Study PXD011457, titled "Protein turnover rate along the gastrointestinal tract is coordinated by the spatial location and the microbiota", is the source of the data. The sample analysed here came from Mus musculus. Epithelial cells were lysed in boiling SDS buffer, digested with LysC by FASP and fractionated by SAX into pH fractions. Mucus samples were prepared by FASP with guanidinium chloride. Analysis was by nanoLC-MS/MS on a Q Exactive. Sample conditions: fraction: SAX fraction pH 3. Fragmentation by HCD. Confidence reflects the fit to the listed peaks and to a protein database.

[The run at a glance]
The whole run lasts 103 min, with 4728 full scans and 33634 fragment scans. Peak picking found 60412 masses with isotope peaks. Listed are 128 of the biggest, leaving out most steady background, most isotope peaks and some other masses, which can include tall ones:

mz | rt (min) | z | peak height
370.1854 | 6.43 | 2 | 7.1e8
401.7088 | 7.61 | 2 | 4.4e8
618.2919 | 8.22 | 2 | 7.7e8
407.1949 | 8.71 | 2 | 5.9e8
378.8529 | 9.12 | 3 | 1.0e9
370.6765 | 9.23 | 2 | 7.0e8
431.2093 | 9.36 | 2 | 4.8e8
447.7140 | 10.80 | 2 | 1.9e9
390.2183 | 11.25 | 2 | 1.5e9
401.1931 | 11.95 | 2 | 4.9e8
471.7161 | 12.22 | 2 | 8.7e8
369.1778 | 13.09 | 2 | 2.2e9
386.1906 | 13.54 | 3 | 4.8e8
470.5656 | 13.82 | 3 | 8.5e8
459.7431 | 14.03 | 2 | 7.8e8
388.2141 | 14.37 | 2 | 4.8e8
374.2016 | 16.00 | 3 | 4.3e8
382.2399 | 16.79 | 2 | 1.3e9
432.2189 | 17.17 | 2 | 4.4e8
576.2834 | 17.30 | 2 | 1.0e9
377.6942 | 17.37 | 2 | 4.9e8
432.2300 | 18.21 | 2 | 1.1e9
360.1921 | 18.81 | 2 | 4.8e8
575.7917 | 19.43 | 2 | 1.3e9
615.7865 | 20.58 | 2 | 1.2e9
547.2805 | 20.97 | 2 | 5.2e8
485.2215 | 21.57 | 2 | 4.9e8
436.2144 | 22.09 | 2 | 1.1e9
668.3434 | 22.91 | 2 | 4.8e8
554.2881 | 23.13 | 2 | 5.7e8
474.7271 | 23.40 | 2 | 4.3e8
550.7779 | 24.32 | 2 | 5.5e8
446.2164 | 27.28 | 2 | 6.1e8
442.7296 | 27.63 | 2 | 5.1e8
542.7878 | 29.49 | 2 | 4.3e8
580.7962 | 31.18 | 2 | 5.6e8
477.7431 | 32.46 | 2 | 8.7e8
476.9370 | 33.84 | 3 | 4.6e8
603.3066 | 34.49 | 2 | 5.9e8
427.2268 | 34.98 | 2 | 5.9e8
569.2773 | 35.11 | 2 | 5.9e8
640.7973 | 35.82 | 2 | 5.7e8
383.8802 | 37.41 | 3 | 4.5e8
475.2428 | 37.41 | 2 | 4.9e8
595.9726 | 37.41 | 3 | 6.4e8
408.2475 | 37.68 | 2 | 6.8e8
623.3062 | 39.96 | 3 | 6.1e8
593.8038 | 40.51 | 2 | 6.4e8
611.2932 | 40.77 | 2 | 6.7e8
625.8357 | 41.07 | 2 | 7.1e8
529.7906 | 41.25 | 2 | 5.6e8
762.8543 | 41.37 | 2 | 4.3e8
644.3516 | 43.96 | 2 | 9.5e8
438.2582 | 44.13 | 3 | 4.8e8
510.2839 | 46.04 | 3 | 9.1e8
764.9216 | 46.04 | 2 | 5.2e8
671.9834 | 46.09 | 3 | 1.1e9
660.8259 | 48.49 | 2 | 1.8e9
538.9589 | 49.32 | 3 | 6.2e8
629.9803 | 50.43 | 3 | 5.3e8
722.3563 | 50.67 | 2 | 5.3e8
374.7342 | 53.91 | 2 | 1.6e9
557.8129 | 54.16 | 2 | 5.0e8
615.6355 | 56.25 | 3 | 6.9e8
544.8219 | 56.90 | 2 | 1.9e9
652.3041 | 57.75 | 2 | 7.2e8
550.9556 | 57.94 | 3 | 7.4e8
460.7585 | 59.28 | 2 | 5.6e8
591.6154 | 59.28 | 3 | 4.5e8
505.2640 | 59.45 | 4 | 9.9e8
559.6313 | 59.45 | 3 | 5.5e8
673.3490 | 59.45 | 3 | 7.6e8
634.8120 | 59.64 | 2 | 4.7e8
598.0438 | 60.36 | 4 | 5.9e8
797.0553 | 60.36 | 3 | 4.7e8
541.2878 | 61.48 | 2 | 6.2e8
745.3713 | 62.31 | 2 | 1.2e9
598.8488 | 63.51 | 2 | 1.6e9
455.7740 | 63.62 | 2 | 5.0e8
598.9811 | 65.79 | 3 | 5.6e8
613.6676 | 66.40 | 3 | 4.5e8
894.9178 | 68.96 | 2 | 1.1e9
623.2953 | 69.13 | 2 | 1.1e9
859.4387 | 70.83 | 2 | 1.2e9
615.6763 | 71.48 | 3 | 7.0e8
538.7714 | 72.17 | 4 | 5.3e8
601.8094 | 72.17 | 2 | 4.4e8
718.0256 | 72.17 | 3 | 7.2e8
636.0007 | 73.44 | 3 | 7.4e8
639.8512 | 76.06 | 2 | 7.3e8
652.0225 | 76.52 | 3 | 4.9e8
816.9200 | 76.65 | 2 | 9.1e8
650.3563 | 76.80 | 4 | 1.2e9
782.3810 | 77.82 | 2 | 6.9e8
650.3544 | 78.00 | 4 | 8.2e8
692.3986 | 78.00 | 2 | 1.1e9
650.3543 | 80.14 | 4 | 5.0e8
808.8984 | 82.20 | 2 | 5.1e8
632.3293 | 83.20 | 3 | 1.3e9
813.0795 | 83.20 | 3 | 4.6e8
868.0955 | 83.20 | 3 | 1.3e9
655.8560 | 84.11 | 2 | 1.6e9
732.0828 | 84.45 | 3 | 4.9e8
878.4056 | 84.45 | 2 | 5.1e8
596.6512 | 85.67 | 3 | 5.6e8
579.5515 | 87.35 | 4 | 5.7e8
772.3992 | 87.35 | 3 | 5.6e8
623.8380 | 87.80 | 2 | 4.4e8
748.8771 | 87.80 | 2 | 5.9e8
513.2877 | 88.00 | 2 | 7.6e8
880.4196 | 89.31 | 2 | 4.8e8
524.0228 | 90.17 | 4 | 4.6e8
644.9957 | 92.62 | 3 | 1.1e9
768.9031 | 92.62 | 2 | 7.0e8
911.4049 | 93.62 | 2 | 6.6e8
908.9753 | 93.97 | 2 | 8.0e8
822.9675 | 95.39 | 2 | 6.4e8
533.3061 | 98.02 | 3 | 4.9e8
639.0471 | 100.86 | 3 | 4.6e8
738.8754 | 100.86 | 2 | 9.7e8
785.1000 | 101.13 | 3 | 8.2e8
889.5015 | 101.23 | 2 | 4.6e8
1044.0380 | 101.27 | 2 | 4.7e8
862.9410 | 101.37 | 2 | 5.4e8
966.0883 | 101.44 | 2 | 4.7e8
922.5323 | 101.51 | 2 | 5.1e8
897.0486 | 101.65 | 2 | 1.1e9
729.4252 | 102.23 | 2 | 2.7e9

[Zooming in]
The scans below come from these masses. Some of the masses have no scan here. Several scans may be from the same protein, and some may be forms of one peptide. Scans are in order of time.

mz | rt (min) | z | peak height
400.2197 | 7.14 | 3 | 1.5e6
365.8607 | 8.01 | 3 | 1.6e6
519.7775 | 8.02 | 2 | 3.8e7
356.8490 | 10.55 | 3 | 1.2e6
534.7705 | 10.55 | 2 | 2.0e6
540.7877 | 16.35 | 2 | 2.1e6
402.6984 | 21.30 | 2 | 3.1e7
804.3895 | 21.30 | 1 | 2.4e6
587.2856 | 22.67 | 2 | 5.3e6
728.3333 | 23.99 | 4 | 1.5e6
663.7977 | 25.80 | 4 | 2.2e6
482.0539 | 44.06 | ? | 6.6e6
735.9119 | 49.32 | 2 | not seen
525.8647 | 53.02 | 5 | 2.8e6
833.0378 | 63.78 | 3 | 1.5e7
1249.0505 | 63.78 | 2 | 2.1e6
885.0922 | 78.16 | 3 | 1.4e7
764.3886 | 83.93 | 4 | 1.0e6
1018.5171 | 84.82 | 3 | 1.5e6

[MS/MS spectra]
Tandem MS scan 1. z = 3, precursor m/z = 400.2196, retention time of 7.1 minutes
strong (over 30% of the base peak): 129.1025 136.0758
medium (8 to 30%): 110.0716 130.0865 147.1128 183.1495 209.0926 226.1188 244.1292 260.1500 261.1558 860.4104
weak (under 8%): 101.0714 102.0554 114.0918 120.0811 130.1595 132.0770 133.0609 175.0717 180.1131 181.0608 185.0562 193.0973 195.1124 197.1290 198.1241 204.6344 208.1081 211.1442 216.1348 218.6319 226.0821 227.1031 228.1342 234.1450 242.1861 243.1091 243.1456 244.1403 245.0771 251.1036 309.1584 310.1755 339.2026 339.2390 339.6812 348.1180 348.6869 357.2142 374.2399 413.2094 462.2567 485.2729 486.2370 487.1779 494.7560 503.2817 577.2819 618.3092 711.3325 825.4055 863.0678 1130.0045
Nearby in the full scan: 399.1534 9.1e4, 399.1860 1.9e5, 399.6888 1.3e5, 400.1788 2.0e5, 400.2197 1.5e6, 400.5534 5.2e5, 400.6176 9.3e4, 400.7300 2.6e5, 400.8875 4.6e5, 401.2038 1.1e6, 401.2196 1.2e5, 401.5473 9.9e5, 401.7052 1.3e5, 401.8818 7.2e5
Peak labels:
imm Q 101.0714
imm E 102.0554
y1-H2O 129.1025
y1-NH3 130.0865
y1 147.1128
a2 183.1495
b2 211.1442
b4-NH3++ 218.6319
y2-H2O 243.1456
y2-NH3 244.1292
y2 261.1558
b3 339.2390
b6-H2O++ 339.6812
b6++ 348.6869
y3-NH3 357.2142
y3 374.2399
b7++ 413.2094
y4-H2O 485.2729
internal NQDE 487.1779
y8++ 494.7560
y4 503.2817
y5 618.3092
b7 825.4055
y7 860.4104
Peptide: PLKNQDEINK (very strong, 99%)

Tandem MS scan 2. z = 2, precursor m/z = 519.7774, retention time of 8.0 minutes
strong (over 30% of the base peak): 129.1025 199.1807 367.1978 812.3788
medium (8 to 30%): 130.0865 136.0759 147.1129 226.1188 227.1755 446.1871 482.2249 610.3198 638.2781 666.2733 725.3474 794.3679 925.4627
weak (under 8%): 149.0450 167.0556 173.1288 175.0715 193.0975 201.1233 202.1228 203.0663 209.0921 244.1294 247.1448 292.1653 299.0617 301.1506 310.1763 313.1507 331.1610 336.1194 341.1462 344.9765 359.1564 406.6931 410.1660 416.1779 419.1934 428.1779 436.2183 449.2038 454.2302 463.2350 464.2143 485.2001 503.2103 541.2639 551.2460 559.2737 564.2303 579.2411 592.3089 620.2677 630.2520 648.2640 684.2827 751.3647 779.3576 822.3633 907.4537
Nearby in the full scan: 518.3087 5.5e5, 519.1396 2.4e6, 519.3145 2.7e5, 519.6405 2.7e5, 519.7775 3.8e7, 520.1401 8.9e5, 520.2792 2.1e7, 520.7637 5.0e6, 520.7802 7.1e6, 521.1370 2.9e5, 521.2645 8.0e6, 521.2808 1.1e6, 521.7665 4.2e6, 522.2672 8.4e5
Peak labels:
y1-H2O 129.1025
y1-NH3 130.0865
imm Y 136.0759
y1 147.1129
internal IS-CO 173.1288
internal SD-CO 175.0715
a2 199.1807
internal IS 201.1233
internal SD 203.0663
b2 227.1755
internal DK 244.1294
y2-H2O 292.1653
internal KDG 301.1506
y2 310.1763
internal SDK-H2O 313.1507
internal SDK 331.1610
internal DGY 336.1194
internal DKD 359.1564
y3 367.1978
y7++ 406.6931
internal DKDG 416.1779
internal SDKD 446.1871
y8-H2O++ 454.2302
y8++ 463.2350
y4-H2O 464.2143
y4 482.2249
y5-H2O 592.3089
y5 610.3198
y6 725.3474
y7-H2O 794.3679
y7 812.3788
y8-H2O 907.4537
y8 925.4627
Peptide: IISDKDGYK (very strong, 99%)

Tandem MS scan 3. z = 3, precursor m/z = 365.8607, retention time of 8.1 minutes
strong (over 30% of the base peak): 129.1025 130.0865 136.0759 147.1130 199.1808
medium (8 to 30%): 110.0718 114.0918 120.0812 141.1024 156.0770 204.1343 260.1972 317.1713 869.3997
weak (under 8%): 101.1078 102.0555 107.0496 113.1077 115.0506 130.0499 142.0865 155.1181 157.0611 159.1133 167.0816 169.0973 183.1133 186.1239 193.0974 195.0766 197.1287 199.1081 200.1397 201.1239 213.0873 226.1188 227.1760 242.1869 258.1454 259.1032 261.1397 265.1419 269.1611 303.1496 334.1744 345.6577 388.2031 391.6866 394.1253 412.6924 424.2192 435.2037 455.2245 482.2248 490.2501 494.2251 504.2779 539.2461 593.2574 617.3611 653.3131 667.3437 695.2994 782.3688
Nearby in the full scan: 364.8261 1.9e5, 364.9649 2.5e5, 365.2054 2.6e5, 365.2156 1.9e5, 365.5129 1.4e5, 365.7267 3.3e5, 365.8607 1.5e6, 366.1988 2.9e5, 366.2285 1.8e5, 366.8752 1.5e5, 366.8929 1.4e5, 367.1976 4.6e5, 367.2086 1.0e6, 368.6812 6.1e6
Peak labels:
imm K 101.1078
y1-H2O 129.1025
y1-NH3 130.0865
imm Y 136.0759
y1 147.1130
a2 199.1808
b2 227.1760
y5++ 334.1744
y6++ 391.6866
y7++ 435.2037
y4 482.2248
y5 667.3437
y6 782.3688
y7 869.3997
Peptide: IISDK[Carbamidomethyl]DGYK (very weak, 35%); alternatively IISDKD[Carbamidomethyl]GYK (very weak, 15%); alternatively other (weak, 50%)
Positional isomers that this scan does not fully resolve.

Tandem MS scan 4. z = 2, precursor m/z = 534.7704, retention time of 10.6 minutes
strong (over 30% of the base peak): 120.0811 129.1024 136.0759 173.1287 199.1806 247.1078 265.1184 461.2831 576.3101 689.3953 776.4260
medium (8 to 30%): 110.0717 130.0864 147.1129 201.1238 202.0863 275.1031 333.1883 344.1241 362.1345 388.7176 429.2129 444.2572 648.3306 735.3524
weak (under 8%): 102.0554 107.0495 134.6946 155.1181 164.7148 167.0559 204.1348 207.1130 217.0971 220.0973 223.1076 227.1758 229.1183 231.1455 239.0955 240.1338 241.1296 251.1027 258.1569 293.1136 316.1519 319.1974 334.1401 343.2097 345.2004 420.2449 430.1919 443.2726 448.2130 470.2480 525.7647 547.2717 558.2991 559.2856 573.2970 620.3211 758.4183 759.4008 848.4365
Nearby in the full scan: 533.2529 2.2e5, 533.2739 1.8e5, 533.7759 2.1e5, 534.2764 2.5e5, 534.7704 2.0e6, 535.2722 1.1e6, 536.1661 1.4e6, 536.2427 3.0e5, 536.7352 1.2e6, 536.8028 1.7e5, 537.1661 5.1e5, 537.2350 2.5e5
Peak labels:
a1 102.0554
y1-H2O 129.1024
y1-NH3 130.0864
imm Y 136.0759
y1 147.1129
internal SL-CO 173.1287
internal SL 201.1238
y2 204.1348
internal YS-CO 223.1076
internal LD 229.1183
y4++ 231.1455
internal YS 251.1027
internal TR 258.1569
a2 265.1184
b2-H2O 275.1031
b2 293.1136
internal SLD 316.1519
y3-NH3 343.2097
y6++ 345.2004
b3-H2O 362.1345
y7++ 388.7176
y4-H2O 443.2726
y4-NH3 444.2572
y4 461.2831
y8++ 470.2480
precursor-H2O++ 525.7647
y5-H2O 558.2991
y5-NH3 559.2856
y5 576.3101
y6 689.3953
y7-H2O 758.4183
y7-NH3 759.4008
y7 776.4260
Peptide: EYSLDTRGK (very strong, 99%)

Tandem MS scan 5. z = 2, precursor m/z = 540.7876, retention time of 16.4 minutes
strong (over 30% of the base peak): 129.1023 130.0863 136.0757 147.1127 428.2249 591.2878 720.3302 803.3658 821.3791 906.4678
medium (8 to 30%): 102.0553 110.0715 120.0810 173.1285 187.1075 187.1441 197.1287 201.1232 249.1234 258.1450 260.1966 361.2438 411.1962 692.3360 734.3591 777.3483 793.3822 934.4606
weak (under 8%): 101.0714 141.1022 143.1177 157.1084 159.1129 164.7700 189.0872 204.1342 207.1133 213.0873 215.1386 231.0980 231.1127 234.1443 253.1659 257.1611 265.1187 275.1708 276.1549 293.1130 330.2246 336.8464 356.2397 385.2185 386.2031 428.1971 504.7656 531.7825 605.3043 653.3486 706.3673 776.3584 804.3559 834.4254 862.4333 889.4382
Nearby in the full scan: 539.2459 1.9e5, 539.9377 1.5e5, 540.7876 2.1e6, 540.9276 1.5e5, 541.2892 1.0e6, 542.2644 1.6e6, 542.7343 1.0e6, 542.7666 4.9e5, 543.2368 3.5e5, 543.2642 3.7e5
Peak labels:
imm E 102.0553
y1-H2O 129.1023
y1-NH3 130.0863
imm Y 136.0757
y1 147.1127
internal TL-CO 187.1441
internal TL-H2O 197.1287
internal ET-H2O 213.0873
internal TL 215.1386
internal ET 231.0980
y2 260.1966
internal YE-CO 265.1187
internal YE 293.1130
y3 361.2438
b7++ 411.1962
b4 428.2249
precursor-H2O++ 531.7825
b5 591.2878
y5 653.3486
a6 692.3360
b6 720.3302
a7 793.3822
b7-H2O 803.3658
b7-NH3 804.3559
b7 821.3791
a8 906.4678
b8 934.4606
Peptide: RGVDYETLK (very strong, 99%)

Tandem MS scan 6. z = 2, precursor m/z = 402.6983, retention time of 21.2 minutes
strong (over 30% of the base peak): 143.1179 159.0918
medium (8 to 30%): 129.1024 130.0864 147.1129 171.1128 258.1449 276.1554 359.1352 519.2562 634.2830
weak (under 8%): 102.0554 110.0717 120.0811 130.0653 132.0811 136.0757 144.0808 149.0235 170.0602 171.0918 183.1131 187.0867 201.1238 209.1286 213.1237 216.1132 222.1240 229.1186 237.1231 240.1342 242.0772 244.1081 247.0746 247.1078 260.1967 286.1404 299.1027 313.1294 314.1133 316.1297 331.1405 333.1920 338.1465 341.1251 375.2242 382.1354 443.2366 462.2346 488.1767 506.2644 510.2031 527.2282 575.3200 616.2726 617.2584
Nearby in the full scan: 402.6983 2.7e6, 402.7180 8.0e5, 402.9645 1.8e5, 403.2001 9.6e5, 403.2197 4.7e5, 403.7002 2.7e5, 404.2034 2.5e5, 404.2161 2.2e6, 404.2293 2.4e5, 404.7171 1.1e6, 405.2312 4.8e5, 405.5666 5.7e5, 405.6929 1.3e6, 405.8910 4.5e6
Peak labels:
imm E 102.0554
y1-H2O 129.1024
y1-NH3 130.0864
a2 143.1179
y1 147.1129
imm W 159.0918
b2 171.1128
internal LD-CO 201.1238
internal GW-CO 216.1132
internal LD 229.1186
internal GW 244.1081
a3 258.1449
y2 276.1554
b3 286.1404
internal WE 316.1297
internal DGW 359.1352
y3 462.2346
internal DGWE 488.1767
y4 519.2562
y5-H2O 616.2726
y5-NH3 617.2584
y5 634.2830
Peptide: GLDGWEK (very strong, 99%)

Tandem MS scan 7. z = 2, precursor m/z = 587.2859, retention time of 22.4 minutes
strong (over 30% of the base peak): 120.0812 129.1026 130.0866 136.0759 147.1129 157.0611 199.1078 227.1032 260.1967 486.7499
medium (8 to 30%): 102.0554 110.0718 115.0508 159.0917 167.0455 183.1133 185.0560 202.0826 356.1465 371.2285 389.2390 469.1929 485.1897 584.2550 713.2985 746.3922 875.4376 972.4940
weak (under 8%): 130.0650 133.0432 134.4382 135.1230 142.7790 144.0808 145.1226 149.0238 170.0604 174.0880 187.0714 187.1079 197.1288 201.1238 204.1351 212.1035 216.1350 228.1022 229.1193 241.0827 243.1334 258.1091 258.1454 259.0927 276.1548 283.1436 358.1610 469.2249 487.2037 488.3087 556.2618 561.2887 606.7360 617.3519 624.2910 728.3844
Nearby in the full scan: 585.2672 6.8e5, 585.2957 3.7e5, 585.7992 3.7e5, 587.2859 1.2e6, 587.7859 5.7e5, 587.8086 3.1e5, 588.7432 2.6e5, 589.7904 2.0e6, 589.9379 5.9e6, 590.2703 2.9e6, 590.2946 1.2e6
Peak labels:
imm E 102.0554
y1-H2O 129.1026
y1-NH3 130.0866
y1 147.1129
a2 174.0880
b2-NH3 185.0560
b2 202.0826
y2 260.1967
internal PEE 356.1465
internal EEV 358.1610
y3-H2O 371.2285
y3 389.2390
internal PEEE 485.1897
y8++ 486.7499
internal EEEV 487.2037
y4 488.3087
internal PEEEV 584.2550
y5 617.3519
internal PEEEVE 713.2985
y6-H2O 728.3844
y6 746.3922
y7 875.4376
y8 972.4940
Peptide: SNPEEEVELK (very strong, 99%)

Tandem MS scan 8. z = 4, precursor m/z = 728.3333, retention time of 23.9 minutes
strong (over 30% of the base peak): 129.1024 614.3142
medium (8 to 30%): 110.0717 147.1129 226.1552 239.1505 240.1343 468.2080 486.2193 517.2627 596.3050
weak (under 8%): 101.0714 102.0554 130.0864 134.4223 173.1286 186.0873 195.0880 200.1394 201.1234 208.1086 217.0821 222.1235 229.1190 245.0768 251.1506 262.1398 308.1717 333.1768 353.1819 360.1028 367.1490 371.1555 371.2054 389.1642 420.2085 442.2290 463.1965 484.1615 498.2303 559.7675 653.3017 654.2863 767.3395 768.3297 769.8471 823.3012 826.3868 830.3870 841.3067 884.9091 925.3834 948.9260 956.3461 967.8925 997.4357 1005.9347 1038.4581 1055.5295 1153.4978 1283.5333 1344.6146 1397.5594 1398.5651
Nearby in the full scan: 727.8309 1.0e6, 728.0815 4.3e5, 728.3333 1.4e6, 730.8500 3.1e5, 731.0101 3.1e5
Peak labels:
a1 101.0714
imm E 102.0554
imm H 110.0717
y1-H2O 129.1024
y1-NH3 130.0864
y1 147.1129
internal GQ 186.0873
internal GH 195.0880
internal LD-CO 201.1234
internal TD 217.0821
internal PK 226.1552
internal LD 229.1190
b2-H2O 239.1505
b2-NH3 240.1343
internal DE 245.0768
y2 262.1398
internal LGH 308.1717
y3 333.1768
internal PPSA 353.1819
internal DED 360.1028
internal PSAD 371.1555
b3 371.2054
y4 420.2085
internal PKTD 442.2290
internal PPSAD 468.2080
internal GHC[Carbamidomethyl]E 484.1615
b9-H2O++ 498.2303
y5 517.2627
y6-H2O 596.3050
y6 614.3142
b6-H2O 653.3017
b6-NH3 654.2863
b7-H2O 767.3395
b7-NH3 768.3297
y14++ 769.8471
y15++ 826.3868
y8 830.3870
y18-NH3++ 997.4357
y18++ 1005.9347
y10 1055.5295
y12 1344.6146
Peptide: QKNN[Deamidated]GQNLDEDLGHC[Carbamidomethyl]EPKTDPPSADK as its M+2 isotope (moderate, 80%); alternatively QKNNGQ[Deamidated]NLDEDLGHC[Carbamidomethyl]EPKTDPPSADK as its M+2 isotope (very weak, 5%); alternatively other (very weak, 15%)

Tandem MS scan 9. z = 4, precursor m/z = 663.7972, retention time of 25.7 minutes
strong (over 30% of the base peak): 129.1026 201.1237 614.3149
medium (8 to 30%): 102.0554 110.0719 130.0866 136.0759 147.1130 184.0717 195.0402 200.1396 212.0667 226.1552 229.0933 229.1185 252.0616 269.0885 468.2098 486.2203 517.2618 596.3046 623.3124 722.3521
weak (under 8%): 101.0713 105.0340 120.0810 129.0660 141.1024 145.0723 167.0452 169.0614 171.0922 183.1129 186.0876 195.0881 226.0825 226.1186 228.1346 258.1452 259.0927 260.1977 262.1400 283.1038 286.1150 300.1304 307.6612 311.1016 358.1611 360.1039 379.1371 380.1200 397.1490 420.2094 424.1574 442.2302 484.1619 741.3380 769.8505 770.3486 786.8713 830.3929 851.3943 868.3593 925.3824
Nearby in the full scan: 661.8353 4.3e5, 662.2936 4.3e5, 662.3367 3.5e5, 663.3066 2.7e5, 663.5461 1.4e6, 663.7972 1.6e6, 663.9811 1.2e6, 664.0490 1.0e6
Peak labels:
imm Q 101.0713
imm E 102.0554
imm H 110.0719
y1-H2O 129.1026
y1-NH3 130.0866
y1 147.1130
b2-NH3 212.0667
b2 229.0933
y2 262.1400
b3-NH3 269.0885
b3 286.1150
internal NGQ 300.1304
y6++ 307.6612
internal LDE 358.1611
internal DED 360.1039
b4-NH3 397.1490
y4 420.2094
internal PKTD 442.2302
internal PPSAD 468.2098
internal GHC[Carbamidomethyl]E 484.1619
y5 517.2618
y6-H2O 596.3046
y6 614.3149
y13++ 741.3380
y14++ 769.8505
y14++ isotope 770.3486
y8 830.3929
Peptide: NNGQNLDEDLGHC[Carbamidomethyl]EPKTDPPSADK as its M+1 isotope (strong, 90%)

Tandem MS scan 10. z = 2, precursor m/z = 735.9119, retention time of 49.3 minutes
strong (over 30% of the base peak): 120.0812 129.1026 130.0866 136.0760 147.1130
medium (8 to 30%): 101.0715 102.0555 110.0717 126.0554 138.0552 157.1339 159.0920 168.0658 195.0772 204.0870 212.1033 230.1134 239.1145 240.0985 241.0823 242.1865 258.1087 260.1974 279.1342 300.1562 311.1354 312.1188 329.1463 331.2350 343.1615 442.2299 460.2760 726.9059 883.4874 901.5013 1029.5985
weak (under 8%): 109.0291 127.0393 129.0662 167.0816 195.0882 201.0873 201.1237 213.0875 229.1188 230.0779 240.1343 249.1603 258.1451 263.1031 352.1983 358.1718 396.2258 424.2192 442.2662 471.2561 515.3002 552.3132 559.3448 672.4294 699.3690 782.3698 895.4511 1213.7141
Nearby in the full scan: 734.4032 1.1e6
Peak labels:
a1 101.0715
imm E 102.0555
y1-H2O 129.1026
y1-NH3 130.0866
y1 147.1130
internal EA 201.0873
internal DL-CO 201.1237
internal DL 229.1188
internal ND 230.0779
a2 230.1134
b2-H2O 240.0985
b2-NH3 241.0823
y2-H2O 242.1865
b2 258.1087
y2 260.1974
internal VEA 300.1562
b3-H2O 311.1354
b3-NH3 312.1188
b3 329.1463
y3 331.2350
internal NDL 343.1615
internal KND 358.1718
b4-H2O 424.2192
b4 442.2299
y4-H2O 442.2662
y4 460.2760
internal LKND 471.2561
y9++ 515.3002
b5-H2O 552.3132
y5 559.3448
y6 672.4294
precursor-H2O++ 726.9059
b7-NH3 782.3698
y8-H2O 883.4874
b8-NH3 895.4511
y8 901.5013
y9 1029.5985
y11 1213.7141
Peptide: QEALKNDLVEALK (very strong, 99%)

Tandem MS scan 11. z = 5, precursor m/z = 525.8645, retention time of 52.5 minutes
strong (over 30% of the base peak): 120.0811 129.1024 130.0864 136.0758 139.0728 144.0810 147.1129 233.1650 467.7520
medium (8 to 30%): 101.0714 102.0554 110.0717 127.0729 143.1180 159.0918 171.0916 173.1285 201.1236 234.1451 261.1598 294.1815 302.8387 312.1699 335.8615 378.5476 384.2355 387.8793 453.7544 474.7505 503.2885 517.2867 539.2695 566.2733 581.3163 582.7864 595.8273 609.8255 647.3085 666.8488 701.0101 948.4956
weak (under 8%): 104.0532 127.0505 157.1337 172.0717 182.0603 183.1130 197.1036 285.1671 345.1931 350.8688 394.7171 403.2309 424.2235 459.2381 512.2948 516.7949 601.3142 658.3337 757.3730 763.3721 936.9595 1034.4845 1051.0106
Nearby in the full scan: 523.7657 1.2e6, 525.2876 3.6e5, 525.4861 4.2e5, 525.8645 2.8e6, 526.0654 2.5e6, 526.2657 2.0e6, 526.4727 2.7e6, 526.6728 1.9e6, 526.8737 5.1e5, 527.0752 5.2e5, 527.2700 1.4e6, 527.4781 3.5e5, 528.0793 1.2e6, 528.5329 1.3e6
Peak labels: no ion series assigned
Peptide: unassigned

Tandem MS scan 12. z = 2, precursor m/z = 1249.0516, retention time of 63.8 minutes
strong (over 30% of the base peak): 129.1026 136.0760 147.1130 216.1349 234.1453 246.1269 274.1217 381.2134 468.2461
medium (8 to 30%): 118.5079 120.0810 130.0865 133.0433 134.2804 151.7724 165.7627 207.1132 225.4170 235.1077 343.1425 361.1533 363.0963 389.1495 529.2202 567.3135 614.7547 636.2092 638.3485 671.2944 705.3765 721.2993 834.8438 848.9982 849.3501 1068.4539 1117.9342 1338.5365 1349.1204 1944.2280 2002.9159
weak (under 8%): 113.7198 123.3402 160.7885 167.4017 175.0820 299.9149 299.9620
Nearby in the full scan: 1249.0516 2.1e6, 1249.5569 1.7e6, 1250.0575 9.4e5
Peak labels:
imm F 120.0810
y1-H2O 129.1026
y1-NH3 130.0865
a1 133.0433
imm Y 136.0760
y1 147.1130
internal YA-CO 207.1132
y2-H2O 216.1349
y2 234.1453
internal YA 235.1077
a2 246.1269
b2 274.1217
b3-H2O 343.1425
b3 361.1533
internal SC[Carbamidomethyl]D 363.0963
y3 381.2134
internal C[Carbamidomethyl]DL 389.1495
y4 468.2461
y5 567.3135
b10-NH3++ 614.7547
b5 636.2092
y6 638.3485
internal PERC[Carbamidomethyl]Q 671.2944
Peptide: C[Carbamidomethyl]LSC[Carbamidomethyl]DLNPERC[Carbamidomethyl]QYYAVSFSK (strong, 90%)

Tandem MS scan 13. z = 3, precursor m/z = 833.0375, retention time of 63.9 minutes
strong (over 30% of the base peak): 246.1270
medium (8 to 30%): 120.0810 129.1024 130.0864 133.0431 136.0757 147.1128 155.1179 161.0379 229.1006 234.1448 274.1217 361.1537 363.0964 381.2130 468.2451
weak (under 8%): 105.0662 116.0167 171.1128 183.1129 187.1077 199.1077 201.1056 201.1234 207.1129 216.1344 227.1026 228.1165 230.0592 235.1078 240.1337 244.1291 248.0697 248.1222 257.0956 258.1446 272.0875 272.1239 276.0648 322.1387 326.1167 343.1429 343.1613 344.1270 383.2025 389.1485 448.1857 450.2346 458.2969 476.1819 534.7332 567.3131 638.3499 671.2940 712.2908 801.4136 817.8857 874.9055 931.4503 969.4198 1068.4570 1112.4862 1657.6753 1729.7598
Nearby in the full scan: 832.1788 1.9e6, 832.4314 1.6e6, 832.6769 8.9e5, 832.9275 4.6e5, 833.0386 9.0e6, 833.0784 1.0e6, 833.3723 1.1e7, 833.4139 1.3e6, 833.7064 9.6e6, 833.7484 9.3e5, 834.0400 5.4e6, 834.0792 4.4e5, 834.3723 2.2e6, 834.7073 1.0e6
Same neutral mass as scan 12, in a different charge state and at about the same time. Shared peaks include scan 12's b2, b3, y1, y2, y3, y4, y5 and y6.
Peak labels:
imm F 120.0810
y1-H2O 129.1024
y1-NH3 130.0864
a1 133.0431
imm Y 136.0757
y1 147.1128
internal AV 171.1128
internal LS-H2O 183.1129
internal VS 187.1077
internal PE-CO 199.1077
internal LS 201.1234
internal YA-CO 207.1129
y2-H2O 216.1344
internal PE 227.1026
internal SC[Carbamidomethyl]-H2O 230.0592
y2 234.1448
internal YA 235.1078
internal AVS-H2O 240.1337
a2 246.1270
internal SC[Carbamidomethyl] 248.0697
internal AVS 258.1446
b2 274.1217
internal C[Carbamidomethyl]D 276.0648
internal SFS 322.1387
b3-H2O 343.1429
internal DLN 343.1613
b3 361.1537
internal SC[Carbamidomethyl]D 363.0964
y3 381.2130
internal PER 383.2025
internal C[Carbamidomethyl]DL 389.1485
y4-H2O 450.2346
y4 468.2451
internal LSC[Carbamidomethyl]D 476.1819
y5 567.3131
y6 638.3499
internal PERC[Carbamidomethyl]Q 671.2940
y7 801.4136
y13++ 817.8857
y14++ 874.9055
y15++ 931.4503
y18++ 1112.4862
Peptide: C[Carbamidomethyl]LSC[Carbamidomethyl]DLNPERC[Carbamidomethyl]QYYAVSFSK (very strong, 99%)

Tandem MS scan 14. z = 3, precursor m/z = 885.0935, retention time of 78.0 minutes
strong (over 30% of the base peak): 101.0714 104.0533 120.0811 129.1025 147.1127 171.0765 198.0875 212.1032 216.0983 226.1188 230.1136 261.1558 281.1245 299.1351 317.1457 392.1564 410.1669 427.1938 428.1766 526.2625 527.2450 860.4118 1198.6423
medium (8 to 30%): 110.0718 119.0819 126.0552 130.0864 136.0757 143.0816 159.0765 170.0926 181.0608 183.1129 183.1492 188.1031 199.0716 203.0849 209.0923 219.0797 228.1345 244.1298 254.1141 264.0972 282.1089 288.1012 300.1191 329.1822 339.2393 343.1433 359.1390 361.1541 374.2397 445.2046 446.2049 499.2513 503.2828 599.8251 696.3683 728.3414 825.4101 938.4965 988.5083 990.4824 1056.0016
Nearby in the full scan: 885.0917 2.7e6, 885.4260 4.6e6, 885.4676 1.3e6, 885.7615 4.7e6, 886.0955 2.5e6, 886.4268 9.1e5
Against scan 1, the neutral mass is about 1454.62 Da heavier. Recurring here: scan 1's y1, y2, y3, y4 and y7.
Peak labels:
a1 101.0714
imm M 104.0533
imm F 120.0811
y1-H2O 129.1025
y1-NH3 130.0864
internal AA 143.0816
y1 147.1127
internal AS 159.0765
a2 188.1031
b2-H2O 198.0875
b2-NH3 199.0716
internal MA 203.0849
internal TQ-H2O 212.1032
b2 216.0983
internal SM 219.0797
internal QV 228.1345
internal TQ 230.1136
y2-NH3 244.1298
y2 261.1558
b3-H2O 299.1351
b3-NH3 300.1191
b3 317.1457
internal TQV 329.1822
internal PLK 339.2393
internal MAAS 361.1541
y3 374.2397
b4-H2O 427.1938
b4-NH3 428.1766
b4 445.2046
y4 503.2828
b5-H2O 526.2625
b5-NH3 527.2450
y10++ 599.8251
internal PLKNQD 696.3683
b7-H2O 728.3414
y7 860.4118
y8 988.5083
y10 1198.6423
Peptide: QSTQVMAASMSAFDPLKNQDEINK (strong, 90%)

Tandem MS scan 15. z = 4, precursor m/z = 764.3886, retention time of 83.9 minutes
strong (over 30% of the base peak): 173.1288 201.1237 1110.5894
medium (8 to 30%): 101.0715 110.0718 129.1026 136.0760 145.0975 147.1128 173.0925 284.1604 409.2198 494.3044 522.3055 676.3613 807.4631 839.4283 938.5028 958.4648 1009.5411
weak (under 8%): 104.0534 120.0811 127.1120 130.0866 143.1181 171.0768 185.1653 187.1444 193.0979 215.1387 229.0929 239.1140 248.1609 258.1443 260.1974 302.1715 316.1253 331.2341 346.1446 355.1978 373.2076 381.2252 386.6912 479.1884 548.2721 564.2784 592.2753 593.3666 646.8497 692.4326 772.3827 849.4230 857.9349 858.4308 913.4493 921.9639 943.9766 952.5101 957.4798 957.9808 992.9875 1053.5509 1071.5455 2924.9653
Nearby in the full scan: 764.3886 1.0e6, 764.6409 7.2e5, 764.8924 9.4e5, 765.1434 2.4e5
Peak labels:
imm Q 101.0715
imm M 104.0534
imm H 110.0718
y1-H2O 129.1026
y1-NH3 130.0866
imm Y 136.0760
a2 143.1181
y1 147.1128
y2 248.1609
internal STL-H2O 284.1604
internal STL 302.1715
internal SNN 316.1253
internal ASTL 373.2076
a4 381.2252
b4 409.2198
internal YSNN 479.1884
b5 522.3055
y6 676.3613
y7 839.4283
b16-NH3++ 849.4230
b16++ 857.9349
b16++ isotope 858.4308
b17-NH3++ 913.4493
b17++ 921.9639
y8 952.5101
b18++ 957.4798
b18++ isotope 957.9808
b9 958.4648
y9 1053.5509
b10 1071.5455
Peptide: GITHIGYTDLPSRMATQASTLYSNNITK as its M+1 isotope (strong, 85%); alternatively other (very weak, 15%)

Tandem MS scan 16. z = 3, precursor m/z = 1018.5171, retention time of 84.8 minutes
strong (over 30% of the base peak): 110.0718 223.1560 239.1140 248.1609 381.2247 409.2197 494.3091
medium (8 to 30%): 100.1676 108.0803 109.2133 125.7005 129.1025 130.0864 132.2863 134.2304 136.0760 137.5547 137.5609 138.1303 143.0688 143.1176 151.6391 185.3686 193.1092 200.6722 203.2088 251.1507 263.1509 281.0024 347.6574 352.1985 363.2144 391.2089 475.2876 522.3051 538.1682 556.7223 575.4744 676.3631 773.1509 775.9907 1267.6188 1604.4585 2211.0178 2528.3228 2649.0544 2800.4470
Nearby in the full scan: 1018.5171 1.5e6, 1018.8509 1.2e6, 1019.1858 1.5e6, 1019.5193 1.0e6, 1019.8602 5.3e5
Peak labels:
imm H 110.0718
y1-H2O 129.1025
y1-NH3 130.0864
imm Y 136.0760
a2 143.1176
y2 248.1609
internal ITH 352.1985
a4 381.2247
b4-H2O 391.2089
b4 409.2197
y4 475.2876
a5 494.3091
b5 522.3051
y6 676.3631
Peptide: GITHIGYTDLPSRMATQASTLYSNNITK (weak, 60%); alternatively other (weak, 40%)

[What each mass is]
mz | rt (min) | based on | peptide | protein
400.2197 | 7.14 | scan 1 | PLKNQDEINK | Tfg
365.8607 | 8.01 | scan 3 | IISDK[Carbamidomethyl]DGYK (only a guess) | Dpp4, if the peptide is right
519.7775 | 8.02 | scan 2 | IISDKDGYK | Dpp4
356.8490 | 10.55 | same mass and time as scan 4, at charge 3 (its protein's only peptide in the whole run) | EYSLDTRGK | Skic8 (rests on one peptide)
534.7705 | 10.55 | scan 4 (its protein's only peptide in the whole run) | EYSLDTRGK | Skic8 (rests on one peptide)
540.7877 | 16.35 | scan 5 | RGVDYETLK | Retsat
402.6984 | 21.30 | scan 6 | GLDGWEK | Adss2
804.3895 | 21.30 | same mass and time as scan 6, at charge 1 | GLDGWEK | Adss2
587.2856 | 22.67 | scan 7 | SNPEEEVELK | Bag1
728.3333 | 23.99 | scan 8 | QKNN[Deamidated]GQNLDEDLGHC[Carbamidomethyl]EPKTDPPSADK as its M+2 isotope (uncertain) | Grpel1
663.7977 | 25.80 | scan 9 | NNGQNLDEDLGHC[Carbamidomethyl]EPKTDPPSADK as its M+1 isotope | Grpel1
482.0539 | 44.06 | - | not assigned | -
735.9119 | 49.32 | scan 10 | QEALKNDLVEALK | Capzb (or a close relative)
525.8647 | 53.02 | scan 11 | not assigned | -
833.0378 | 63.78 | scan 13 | C[Carbamidomethyl]LSC[Carbamidomethyl]DLNPERC[Carbamidomethyl]QYYAVSFSK | Dpp4
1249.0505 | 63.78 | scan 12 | C[Carbamidomethyl]LSC[Carbamidomethyl]DLNPERC[Carbamidomethyl]QYYAVSFSK | Dpp4
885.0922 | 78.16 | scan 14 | QSTQVMAASMSAFDPLKNQDEINK | Tfg
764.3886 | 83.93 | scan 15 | GITHIGYTDLPSRMATQASTLYSNNITK as its M+1 isotope | Nnt
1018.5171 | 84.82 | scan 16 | GITHIGYTDLPSRMATQASTLYSNNITK (uncertain) | Nnt, if the peptide is right

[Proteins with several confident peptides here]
- Scans 1 and 14: 2 peptides of TFG protein (Tfg, Q9Z1A1). These scans cover residues 157-180 of its 397 residues.
- Scans 2, 12 and 13: 2 peptides of Dipeptidyl peptidase 4 (Dpp4, P28843). These scans cover residues 368-376 and 438-457 of its 760 residues. Scan 3 may belong here too.
- Scans 8 and 9: 2 peptides of GrpE protein homolog 1, mitochondrial (Grpel1, Q99LP6). These scans cover residues 33-58 of its 217 residues.